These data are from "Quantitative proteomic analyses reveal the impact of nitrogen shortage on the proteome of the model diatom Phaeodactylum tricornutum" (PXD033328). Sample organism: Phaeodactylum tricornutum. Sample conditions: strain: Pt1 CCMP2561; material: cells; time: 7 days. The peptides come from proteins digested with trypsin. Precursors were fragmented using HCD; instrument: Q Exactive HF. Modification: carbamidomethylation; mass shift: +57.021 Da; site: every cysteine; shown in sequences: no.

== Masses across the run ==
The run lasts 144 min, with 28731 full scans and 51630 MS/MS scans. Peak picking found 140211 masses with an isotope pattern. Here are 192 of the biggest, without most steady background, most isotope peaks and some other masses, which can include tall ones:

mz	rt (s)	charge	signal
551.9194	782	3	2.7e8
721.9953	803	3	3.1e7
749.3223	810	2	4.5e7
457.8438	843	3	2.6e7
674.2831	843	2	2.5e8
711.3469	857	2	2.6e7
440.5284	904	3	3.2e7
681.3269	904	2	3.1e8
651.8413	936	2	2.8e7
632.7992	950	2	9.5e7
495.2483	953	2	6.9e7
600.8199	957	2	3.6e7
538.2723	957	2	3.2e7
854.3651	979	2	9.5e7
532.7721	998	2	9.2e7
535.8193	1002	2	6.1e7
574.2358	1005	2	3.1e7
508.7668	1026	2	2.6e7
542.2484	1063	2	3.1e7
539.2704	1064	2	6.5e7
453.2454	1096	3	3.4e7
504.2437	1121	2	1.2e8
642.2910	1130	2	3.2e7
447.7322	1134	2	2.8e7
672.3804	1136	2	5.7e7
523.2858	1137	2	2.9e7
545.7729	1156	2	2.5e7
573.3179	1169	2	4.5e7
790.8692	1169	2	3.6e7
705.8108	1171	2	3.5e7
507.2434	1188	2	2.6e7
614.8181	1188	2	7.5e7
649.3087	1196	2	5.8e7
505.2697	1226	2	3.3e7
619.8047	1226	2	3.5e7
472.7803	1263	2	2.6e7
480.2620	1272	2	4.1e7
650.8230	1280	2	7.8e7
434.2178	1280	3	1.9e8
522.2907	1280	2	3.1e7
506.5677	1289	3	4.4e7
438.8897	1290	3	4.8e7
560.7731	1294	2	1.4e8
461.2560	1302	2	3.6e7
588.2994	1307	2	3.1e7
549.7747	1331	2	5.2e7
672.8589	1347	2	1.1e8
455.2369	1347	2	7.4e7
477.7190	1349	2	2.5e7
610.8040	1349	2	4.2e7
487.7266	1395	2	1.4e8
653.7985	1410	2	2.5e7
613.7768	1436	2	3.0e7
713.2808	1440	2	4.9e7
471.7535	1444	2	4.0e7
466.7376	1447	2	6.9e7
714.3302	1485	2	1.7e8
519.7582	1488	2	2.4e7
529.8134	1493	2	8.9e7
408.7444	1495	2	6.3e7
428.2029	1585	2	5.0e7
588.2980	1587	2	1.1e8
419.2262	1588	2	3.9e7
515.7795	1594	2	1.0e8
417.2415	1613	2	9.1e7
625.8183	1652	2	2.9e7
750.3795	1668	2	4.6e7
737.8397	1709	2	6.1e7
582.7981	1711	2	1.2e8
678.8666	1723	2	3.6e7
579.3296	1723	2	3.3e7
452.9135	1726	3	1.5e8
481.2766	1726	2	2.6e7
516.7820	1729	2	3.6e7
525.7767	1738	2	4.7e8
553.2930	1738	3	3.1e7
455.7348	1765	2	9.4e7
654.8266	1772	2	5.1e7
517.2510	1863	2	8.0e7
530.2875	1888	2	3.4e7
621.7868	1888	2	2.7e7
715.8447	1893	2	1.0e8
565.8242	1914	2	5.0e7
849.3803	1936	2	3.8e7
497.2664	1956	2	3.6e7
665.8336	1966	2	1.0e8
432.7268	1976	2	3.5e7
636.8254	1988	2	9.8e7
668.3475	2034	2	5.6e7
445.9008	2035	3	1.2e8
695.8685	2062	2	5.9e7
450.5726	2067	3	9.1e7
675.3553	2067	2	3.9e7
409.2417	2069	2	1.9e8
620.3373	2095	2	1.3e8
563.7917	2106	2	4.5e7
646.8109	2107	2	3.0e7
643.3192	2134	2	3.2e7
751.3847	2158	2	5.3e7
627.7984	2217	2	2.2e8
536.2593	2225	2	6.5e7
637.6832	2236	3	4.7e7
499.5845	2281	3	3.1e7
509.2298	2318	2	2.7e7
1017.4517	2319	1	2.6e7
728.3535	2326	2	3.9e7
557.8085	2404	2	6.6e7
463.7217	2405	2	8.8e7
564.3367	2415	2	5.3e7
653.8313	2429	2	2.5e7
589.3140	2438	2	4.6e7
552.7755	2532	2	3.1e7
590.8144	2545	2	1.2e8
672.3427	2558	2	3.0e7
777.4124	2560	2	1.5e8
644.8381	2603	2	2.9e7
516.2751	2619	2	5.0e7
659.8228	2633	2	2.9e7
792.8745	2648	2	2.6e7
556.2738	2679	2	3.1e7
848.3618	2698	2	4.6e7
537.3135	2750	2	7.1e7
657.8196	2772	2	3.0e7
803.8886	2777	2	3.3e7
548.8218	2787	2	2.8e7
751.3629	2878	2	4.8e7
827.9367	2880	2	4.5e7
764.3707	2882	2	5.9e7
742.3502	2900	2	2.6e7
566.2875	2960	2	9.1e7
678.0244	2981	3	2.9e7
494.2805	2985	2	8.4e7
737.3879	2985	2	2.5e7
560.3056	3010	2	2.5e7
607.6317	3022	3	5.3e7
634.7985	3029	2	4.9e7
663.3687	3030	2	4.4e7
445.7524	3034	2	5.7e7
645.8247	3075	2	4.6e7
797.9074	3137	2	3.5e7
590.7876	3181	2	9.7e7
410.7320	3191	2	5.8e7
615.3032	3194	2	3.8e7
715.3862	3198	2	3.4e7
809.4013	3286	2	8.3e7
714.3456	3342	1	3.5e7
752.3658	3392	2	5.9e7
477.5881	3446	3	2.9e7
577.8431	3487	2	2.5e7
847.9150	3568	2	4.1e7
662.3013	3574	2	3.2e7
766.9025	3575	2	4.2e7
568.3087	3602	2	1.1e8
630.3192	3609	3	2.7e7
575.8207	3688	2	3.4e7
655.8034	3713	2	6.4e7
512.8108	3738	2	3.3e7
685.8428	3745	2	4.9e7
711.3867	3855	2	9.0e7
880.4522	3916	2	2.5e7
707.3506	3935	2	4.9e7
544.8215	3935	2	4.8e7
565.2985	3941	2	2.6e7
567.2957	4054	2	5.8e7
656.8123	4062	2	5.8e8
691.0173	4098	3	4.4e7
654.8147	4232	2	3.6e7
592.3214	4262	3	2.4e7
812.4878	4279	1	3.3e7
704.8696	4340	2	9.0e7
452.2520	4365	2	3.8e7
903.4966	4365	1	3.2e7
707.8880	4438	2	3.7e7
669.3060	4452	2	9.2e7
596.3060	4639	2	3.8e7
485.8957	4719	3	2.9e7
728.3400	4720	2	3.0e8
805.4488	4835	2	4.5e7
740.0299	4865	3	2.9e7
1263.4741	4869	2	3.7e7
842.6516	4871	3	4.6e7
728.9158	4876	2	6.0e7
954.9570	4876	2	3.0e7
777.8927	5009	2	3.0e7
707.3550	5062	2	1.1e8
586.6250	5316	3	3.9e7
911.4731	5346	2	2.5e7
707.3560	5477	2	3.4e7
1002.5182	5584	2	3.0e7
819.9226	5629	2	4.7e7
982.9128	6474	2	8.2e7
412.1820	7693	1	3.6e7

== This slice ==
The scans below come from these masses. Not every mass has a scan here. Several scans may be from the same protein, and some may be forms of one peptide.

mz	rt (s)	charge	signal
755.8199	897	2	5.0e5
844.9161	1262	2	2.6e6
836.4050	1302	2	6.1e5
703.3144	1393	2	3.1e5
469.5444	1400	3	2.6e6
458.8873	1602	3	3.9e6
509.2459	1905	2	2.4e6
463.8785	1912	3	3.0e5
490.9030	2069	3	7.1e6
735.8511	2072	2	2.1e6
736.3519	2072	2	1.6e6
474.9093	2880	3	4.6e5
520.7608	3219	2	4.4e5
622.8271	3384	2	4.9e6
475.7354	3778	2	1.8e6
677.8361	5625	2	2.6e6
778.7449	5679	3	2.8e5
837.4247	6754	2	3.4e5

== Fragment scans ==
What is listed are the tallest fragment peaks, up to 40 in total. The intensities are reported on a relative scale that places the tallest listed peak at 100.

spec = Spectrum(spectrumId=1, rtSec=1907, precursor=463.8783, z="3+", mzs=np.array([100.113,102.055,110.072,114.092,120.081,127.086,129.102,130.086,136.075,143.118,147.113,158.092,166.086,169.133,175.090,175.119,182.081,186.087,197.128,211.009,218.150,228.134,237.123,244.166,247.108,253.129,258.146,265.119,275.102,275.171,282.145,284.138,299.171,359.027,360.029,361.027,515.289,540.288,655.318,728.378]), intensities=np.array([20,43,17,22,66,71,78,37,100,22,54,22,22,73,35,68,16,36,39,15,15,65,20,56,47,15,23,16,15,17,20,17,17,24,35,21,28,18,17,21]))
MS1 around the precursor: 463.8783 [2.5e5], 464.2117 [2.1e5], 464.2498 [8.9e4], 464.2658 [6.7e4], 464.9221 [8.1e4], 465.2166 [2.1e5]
Possible sequences:
#1 AMAENAFDIHDR - 90%
Fragment assignments:
y1 175.119
imm(F) 120.081
imm(E) 102.055
a2 175.090
y1-NH3 158.092
y4 540.288
y5 655.318
imm(H) 110.072

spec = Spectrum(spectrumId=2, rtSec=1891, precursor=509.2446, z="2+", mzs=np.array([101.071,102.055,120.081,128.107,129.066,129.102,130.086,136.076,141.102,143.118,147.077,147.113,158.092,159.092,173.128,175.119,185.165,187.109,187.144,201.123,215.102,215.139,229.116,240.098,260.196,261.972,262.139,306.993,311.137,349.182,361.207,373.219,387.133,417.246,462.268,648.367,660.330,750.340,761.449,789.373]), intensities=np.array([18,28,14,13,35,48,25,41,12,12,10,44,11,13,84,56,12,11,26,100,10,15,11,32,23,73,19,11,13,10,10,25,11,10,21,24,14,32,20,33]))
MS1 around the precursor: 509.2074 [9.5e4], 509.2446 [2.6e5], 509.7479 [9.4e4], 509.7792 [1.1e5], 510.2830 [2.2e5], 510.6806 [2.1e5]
Possible sequences:
#1 DIENELER - 75%
Fragment assignments:
a2 201.123
y1 175.119
y6 789.373
imm(E) 102.055
y5 660.330
y1-NH3 158.092
b2 229.116
y3 417.246

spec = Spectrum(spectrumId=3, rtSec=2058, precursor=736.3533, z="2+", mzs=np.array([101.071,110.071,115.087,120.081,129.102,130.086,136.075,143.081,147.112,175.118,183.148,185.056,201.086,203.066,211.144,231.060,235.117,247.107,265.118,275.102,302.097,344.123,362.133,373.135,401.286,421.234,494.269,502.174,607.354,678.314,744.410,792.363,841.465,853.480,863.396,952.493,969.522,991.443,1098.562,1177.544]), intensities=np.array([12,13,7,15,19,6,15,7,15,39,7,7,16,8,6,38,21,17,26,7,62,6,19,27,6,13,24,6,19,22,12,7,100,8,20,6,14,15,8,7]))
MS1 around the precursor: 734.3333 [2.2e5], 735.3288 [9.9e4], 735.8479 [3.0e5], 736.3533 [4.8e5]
Possible sequences:
#1 DDAAEQPHLTAFR picked at isotope +1 - 99%
Fragment assignments:
y7 841.465
b3 302.097
y1 175.118
b2 231.060
b4 373.135
y4 494.269
internal PH 235.117
y5 607.354
internal AE 201.086
imm(F) 120.081
y8 969.522
y7^2+ 421.234
imm(H) 110.071
imm(Q) 101.071
y6 744.410
a2 203.066
y9 1098.562
internal AA 143.081
internal AA-CO 115.087
y8-NH3 952.493
b5 502.174

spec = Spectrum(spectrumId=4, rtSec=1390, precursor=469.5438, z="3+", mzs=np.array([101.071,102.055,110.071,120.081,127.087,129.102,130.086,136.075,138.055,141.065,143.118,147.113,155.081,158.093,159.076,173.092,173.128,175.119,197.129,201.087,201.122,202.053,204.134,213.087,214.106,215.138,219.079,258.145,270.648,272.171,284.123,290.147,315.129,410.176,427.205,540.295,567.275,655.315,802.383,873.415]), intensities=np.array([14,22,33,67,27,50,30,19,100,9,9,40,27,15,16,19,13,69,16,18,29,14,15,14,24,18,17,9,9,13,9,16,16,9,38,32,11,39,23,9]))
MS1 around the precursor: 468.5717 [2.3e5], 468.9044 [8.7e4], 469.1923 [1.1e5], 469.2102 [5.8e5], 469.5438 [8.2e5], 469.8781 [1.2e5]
Possible sequences:
#1 AM[Oxidation]AENAFDIHDR picked at isotope +1 - 99%
Fragment assignments:
y1 175.119
imm(F) 120.081
y5 655.315
y3 427.205
imm(H) 110.071
b2-CH4SO 155.081
y3^2+ 214.106
y6 802.383
imm(E) 102.055
internal AE-CO 173.092
internal AE 201.087
b2 219.079
y2 290.147
internal AEN 315.129
y1-NH3 158.093
y4^2+ 270.648
y7 873.415
y3-NH3 410.176

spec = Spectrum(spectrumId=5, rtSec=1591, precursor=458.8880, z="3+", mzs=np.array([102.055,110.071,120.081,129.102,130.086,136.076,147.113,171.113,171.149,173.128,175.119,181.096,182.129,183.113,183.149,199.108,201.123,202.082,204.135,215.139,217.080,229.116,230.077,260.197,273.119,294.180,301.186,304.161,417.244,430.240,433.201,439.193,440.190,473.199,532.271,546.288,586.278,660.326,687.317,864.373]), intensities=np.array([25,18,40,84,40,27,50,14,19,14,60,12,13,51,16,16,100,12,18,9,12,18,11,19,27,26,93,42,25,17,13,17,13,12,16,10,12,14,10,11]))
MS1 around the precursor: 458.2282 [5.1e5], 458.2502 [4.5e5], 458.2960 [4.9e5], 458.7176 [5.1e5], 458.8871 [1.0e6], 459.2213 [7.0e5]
Possible sequences:
#1 DGGKDIENELER - 99%
Fragment assignments:
y1 175.119
y2 304.161
imm(E) 102.055
y3 417.244
y5 660.326
b5 473.199
a3 202.082
b6 586.278
b3 230.077
y4 546.288

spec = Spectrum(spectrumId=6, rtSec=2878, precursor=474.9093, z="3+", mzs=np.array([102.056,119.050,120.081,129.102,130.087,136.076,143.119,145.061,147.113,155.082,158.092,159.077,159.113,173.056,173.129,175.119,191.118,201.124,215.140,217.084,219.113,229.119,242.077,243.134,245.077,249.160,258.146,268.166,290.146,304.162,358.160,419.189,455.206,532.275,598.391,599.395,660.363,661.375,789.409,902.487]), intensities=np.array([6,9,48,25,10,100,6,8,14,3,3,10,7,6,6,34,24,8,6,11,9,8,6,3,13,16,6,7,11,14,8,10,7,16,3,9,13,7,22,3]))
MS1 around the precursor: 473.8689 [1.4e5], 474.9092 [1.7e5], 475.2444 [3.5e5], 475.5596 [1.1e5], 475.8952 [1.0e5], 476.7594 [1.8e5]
Possible sequences:
#1 YLDEIEKIEDR - 99%
Fragment assignments:
imm(Y) 136.076
y1 175.119
y6 789.409
y4 532.275
a2 249.160
internal DE 245.077
y5 660.363
internal DE-CO 217.084
y2 290.146
y3 419.189
internal LDE 358.160
internal LD-CO 201.124
internal LD 229.119
internal EI-CO 215.140
internal EK 258.146
imm(E) 102.056
y1-NH3 158.092
y7 902.487
internal EI 243.134

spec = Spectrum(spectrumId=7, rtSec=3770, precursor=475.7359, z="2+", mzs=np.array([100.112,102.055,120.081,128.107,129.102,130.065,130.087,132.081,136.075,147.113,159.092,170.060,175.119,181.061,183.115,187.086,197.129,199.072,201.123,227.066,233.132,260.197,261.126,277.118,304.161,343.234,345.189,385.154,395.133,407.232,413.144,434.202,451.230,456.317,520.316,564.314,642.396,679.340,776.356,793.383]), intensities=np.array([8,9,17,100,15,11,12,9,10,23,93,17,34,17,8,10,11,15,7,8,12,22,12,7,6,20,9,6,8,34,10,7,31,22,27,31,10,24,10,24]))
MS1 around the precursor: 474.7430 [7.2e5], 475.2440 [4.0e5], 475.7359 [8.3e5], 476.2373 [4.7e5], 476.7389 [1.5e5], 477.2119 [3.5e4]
Possible sequences:
#1 EDWLM[Oxidation]LK - 98%
Fragment assignments:
imm(W) 159.092
y3 407.232
y4 520.316
y1 147.113
y4-CH4SO 456.317
y2 260.197
y3-CH4SO 343.234
y1-H2O 129.102
y1-NH3 130.087
b3-H2O 413.144
y5-CH4SO 642.396
a1 102.055
y5-NH3^2+ 345.189
b2-H2O 227.066

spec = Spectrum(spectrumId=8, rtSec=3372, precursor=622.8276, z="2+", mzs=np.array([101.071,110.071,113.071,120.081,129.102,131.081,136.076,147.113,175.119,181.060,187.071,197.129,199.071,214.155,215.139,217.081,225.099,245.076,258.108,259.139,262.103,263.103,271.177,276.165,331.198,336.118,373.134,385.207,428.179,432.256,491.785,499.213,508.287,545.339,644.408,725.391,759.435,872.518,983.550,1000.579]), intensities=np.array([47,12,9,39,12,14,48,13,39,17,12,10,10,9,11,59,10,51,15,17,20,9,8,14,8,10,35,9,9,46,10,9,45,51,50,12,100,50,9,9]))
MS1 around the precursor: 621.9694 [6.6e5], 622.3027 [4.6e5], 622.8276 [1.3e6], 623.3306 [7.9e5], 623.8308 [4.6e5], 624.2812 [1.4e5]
Possible sequences:
#1 DEQIDVLGVTR - 99%
Fragment assignments:
y7 759.435
a2 217.081
b2 245.076
y5 545.339
y8 872.518
y6 644.408
imm(Q) 101.071
y4 432.256
y1 175.119
b3 373.134
y2-NH3 259.139
internal EQ 258.108
y2 276.165
y9-H2O^2+ 491.785
y9-NH3 983.550
internal DVLG 385.207
y9 1000.579

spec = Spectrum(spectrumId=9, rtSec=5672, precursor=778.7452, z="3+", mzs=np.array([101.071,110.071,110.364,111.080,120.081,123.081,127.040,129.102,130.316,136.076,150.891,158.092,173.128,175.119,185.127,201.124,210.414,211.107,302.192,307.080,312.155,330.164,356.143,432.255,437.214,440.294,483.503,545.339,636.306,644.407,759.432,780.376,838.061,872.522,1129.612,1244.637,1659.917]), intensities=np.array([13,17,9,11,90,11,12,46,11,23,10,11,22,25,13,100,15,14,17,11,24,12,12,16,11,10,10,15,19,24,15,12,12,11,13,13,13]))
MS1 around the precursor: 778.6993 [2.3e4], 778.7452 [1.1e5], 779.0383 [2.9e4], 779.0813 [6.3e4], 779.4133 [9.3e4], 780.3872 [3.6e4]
Compared with scan 8, the neutral mass is about 1089.57 Da heavier. Shared peaks include that scan's y1, y4, y5, y6, y7 and y8.
Possible sequences:
#1 EVTVDSIFAKDEQIDVLGVTR - 90%
Fragment assignments:
a2 201.124
imm(F) 120.081
y1 175.119
b3-H2O 312.155
y6 644.407
y4 432.255
y7 759.432
y5 545.339
b2-H2O 211.107
y10 1129.612
y11 1244.637
imm(Q) 101.071
b3 330.164
y8 872.522
y1-NH3 158.092

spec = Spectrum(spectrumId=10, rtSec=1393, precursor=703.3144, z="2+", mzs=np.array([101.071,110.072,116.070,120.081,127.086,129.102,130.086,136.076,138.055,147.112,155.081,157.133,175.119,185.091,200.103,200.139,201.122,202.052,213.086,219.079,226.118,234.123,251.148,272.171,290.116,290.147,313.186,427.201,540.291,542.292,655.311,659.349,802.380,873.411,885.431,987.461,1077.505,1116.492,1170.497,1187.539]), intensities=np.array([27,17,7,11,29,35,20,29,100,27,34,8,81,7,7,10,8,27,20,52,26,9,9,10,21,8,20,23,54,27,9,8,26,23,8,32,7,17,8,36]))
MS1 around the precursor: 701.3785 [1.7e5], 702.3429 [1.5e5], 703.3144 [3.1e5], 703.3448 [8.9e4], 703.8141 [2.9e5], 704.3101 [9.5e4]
Compared with scan 1, the neutral mass is about 16.00 Da heavier. Recurring here: scan 1's y1, y4 and y5.
Possible sequences:
#1 AM[Oxidation]AENAFDIHDR - 99%
Fragment assignments:
y1 175.119
y4 540.291
b2 219.079
y10 1187.539
b2-CH4SO 155.081
y8 987.461
y6 802.380
b3-CH4SO 226.118
y7 873.411
y3 427.201
b3 290.116
b10 1116.492
imm(H) 110.072
imm(F) 120.081
y5 655.311
internal IH 251.148
y10-NH3 1170.497
y2 290.147

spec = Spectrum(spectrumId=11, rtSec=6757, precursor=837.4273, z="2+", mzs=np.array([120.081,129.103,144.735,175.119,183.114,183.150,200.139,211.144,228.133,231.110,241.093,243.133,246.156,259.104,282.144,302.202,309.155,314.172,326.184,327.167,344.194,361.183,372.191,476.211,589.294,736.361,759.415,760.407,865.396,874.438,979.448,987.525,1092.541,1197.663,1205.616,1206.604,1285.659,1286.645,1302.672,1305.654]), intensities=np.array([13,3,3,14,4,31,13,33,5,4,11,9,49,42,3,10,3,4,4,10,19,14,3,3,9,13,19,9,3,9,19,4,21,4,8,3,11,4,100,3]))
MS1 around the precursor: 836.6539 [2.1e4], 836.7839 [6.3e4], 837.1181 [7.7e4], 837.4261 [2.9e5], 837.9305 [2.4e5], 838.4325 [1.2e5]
Possible sequences:
#1 GSNIPIINEFLDDAR - 99%
Fragment assignments:
y11 1302.672
y2 246.156
b3 259.104
internal IP 211.144
internal IP-CO 183.150
y9 1092.541
a4 344.194
y8 979.448
y3 361.183
y1 175.119
y6 736.361
internal NI-CO 200.139
imm(F) 120.081
b3-H2O 241.093
y5 589.294
y10 1205.616
internal NI 228.133
a3 231.110
y4 476.211
b4 372.191

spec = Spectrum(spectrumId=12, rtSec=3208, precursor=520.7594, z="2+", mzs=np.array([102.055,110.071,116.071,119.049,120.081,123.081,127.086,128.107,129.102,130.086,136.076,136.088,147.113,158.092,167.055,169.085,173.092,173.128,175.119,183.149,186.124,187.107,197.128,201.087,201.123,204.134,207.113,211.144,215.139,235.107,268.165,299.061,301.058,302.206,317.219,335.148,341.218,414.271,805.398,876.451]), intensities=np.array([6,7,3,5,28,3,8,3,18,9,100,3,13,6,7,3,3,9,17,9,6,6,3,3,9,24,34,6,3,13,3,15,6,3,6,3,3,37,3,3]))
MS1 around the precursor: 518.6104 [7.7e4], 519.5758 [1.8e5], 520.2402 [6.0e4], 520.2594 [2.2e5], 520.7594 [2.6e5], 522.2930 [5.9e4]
Possible sequences:
#1 YAEFDPLGK picked at isotope +1 - 99%
Fragment assignments:
imm(Y) 136.076
y4 414.271
a2 207.113
imm(F) 120.081
y2 204.134
y1-H2O 129.102
b2 235.107
y1 147.113
y1-NH3 130.086
internal PL-CO 183.149
y2-NH3 187.107
internal PL 211.144
y2-H2O 186.124
y3 317.219
imm(E) 102.055
internal AE 201.087
internal PLG 268.165
internal AE-CO 173.092
y8 876.451

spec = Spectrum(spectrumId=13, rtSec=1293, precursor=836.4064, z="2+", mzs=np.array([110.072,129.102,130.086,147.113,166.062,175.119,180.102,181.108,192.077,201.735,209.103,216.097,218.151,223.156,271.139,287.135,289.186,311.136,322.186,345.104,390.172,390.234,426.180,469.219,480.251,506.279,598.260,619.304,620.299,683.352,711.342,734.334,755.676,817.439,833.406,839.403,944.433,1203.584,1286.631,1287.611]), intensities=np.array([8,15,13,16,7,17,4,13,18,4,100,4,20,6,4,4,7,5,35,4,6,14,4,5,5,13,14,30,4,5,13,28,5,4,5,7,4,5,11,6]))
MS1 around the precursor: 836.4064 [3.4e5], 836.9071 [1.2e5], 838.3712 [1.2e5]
Possible sequences:
#1 AHIM[Oxidation]EIQVN[Deamidated]GGDTAAK - 99%
Fragment assignments:
b2 209.103
b3 322.186
y7 619.304
y8 734.334
y2 218.151
y1 147.113
y1-H2O 129.102
b5 598.260
y4 390.234
a2 181.108
b6 711.342
y1-NH3 130.086
imm(H) 110.072
y3 289.186
b7 839.403
internal IM[Oxidation]E 390.172
y12 1203.584
y9 833.406
a6 683.352
b4 469.219
y10-NH3 944.433
internal N[Deamidated]GGD 345.104

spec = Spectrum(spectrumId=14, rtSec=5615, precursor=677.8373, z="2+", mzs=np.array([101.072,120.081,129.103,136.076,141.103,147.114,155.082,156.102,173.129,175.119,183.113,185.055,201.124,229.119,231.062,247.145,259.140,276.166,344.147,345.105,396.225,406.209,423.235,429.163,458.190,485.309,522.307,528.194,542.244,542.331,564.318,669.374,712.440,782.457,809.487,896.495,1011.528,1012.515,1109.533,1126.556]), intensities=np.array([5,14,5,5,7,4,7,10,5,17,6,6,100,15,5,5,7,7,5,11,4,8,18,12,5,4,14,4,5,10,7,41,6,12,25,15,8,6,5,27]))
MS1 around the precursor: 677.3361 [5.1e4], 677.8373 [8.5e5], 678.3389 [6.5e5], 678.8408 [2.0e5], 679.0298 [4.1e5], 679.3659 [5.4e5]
Possible sequences:
#1 DIDDNIFVFTR - 99%
Fragment assignments:
a2 201.124
y5 669.374
y9 1126.556
y3 423.235
y1 175.119
y7 896.495
b2 229.119
y4 522.307
imm(F) 120.081
y6 782.457
internal DDN 345.105
y3-NH3 406.209
y8 1011.528
y2 276.166
y2-NH3 259.140
internal IDDN 458.190
b3 344.147
y9-NH3 1109.533
internal DD 231.062
internal FV 247.145

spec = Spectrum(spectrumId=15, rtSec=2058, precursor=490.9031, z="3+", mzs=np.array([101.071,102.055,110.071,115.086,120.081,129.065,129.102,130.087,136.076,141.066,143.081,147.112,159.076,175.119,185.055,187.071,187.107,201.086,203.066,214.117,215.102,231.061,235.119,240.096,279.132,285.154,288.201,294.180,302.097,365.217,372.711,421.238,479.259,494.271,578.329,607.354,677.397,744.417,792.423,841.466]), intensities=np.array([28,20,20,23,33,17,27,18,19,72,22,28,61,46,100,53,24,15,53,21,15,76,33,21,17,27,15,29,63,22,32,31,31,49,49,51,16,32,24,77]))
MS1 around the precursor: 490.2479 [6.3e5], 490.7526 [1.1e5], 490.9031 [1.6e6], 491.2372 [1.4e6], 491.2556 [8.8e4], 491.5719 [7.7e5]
Possible sequences:
#1 DDAAEQPHLTAFR - 99%
Fragment assignments:
y7 841.466
b2 231.061
b3 302.097
a2 203.066
y5 607.354
y4 494.271
y1 175.119
imm(F) 120.081
internal PH 235.119
y6^2+ 372.711
y6 744.417
y7^2+ 421.238
imm(Q) 101.071
internal AA-CO 115.086
internal AA 143.081
imm(H) 110.071
imm(E) 102.055
internal AE 201.086
Probably mixed in: ADDVVNAFK/2 at m/z 489.75, with y1 147.112, b2 187.071, y2 294.180, y3 365.217, y4 479.259, y5 578.329, y6 677.397, y7 792.423

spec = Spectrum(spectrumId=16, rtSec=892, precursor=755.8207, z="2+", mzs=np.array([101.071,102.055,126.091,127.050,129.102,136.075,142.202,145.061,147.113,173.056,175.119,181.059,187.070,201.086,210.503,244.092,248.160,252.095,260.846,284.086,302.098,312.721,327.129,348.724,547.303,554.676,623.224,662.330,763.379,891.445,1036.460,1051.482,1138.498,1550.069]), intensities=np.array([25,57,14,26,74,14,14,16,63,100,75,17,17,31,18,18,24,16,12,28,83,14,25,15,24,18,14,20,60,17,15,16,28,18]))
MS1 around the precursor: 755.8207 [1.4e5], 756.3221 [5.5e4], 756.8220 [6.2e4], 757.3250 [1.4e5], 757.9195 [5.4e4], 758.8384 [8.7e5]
Possible sequences:
#1 GDEASCQTDADLTK - 99%
Fragment assignments:
b2 173.056
b3 302.098
y1-H2O 129.102
y1 147.113
y7 763.379
imm(E) 102.055
internal EA 201.086
b3-H2O 284.086
y10 1138.498
imm(Q) 101.071
y5 547.303
y2 248.160
y6 662.330
internal DA 187.070
y8 891.445
y9 1051.482
a2 145.061

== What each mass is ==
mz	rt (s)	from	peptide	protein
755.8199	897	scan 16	GDEASCQTDADLTK	60S ribosomal protein L3 (B5Y405)
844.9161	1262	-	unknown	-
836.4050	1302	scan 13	AHIM[Oxidation]EIQVN[Deamidated]GGDTAAK	60S ribosomal protein L3 (B5Y405)
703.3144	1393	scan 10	AM[Oxidation]AENAFDIHDR	Plastid lipid-associated protein/fibrillin conserved domain-containing protein (A0A8J9RZ18)
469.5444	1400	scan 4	AM[Oxidation]AENAFDIHDR picked at isotope +1	Plastid lipid-associated protein/fibrillin conserved domain-containing protein (A0A8J9RZ18)
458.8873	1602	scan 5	DGGKDIENELER	60S ribosomal protein L3 (B5Y405)
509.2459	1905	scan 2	DIENELER (uncertain)	60S ribosomal protein L3 (B5Y405), if the peptide is right
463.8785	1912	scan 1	AMAENAFDIHDR	Plastid lipid-associated protein/fibrillin conserved domain-containing protein (A0A8J9RZ18)
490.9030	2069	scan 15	DDAAEQPHLTAFR	60S ribosomal protein L3 (B5Y405)
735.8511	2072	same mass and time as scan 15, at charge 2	DDAAEQPHLTAFR	60S ribosomal protein L3 (B5Y405)
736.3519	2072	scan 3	DDAAEQPHLTAFR picked at isotope +1	60S ribosomal protein L3 (B5Y405)
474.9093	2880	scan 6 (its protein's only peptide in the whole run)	YLDEIEKIEDR	Uncharacterized protein (A0A8J9X3E4) (rests on one peptide)
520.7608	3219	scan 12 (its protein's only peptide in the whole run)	YAEFDPLGK picked at isotope +1	Uncharacterized protein (A0A8J9X3E4) (rests on one peptide)
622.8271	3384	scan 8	DEQIDVLGVTR	60S ribosomal protein L3 (B5Y405)
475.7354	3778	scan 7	EDWLM[Oxidation]LK	60S ribosomal protein L3 (B5Y405)
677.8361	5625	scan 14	DIDDNIFVFTR	Plastid lipid-associated protein/fibrillin conserved domain-containing protein (A0A8J9RZ18)
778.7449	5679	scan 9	EVTVDSIFAKDEQIDVLGVTR	60S ribosomal protein L3 (B5Y405)
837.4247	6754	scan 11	GSNIPIINEFLDDAR	Plastid lipid-associated protein/fibrillin conserved domain-containing protein (A0A8J9RZ18)

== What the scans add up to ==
- Scans 1, 4, 10, 11 and 14: 3 peptides of Plastid lipid-associated protein/fibrillin conserved domain-containing protein (PTTT1_LOCUS4788, A0A8J9RZ18). These scans cover residues 161-172, 238-252 and 287-297 of its 298 residues.
- Scans 3, 5, 7, 8, 9, 13, 15 and 16: 7 peptides of 60S ribosomal protein L3 (PHATR_13361, B5Y405). These scans cover residues 34-46, 139-150, 176-191, 202-222, 289-302 and 319-325 of its 389 residues. Scan 2 may belong here too.
- Scans 6 and 12: 2 peptides of Uncharacterized protein (PTTT1_LOCUS6421, A0A8J9X3E4). These scans cover residues 27-35 and 38-48 of its 83 residues.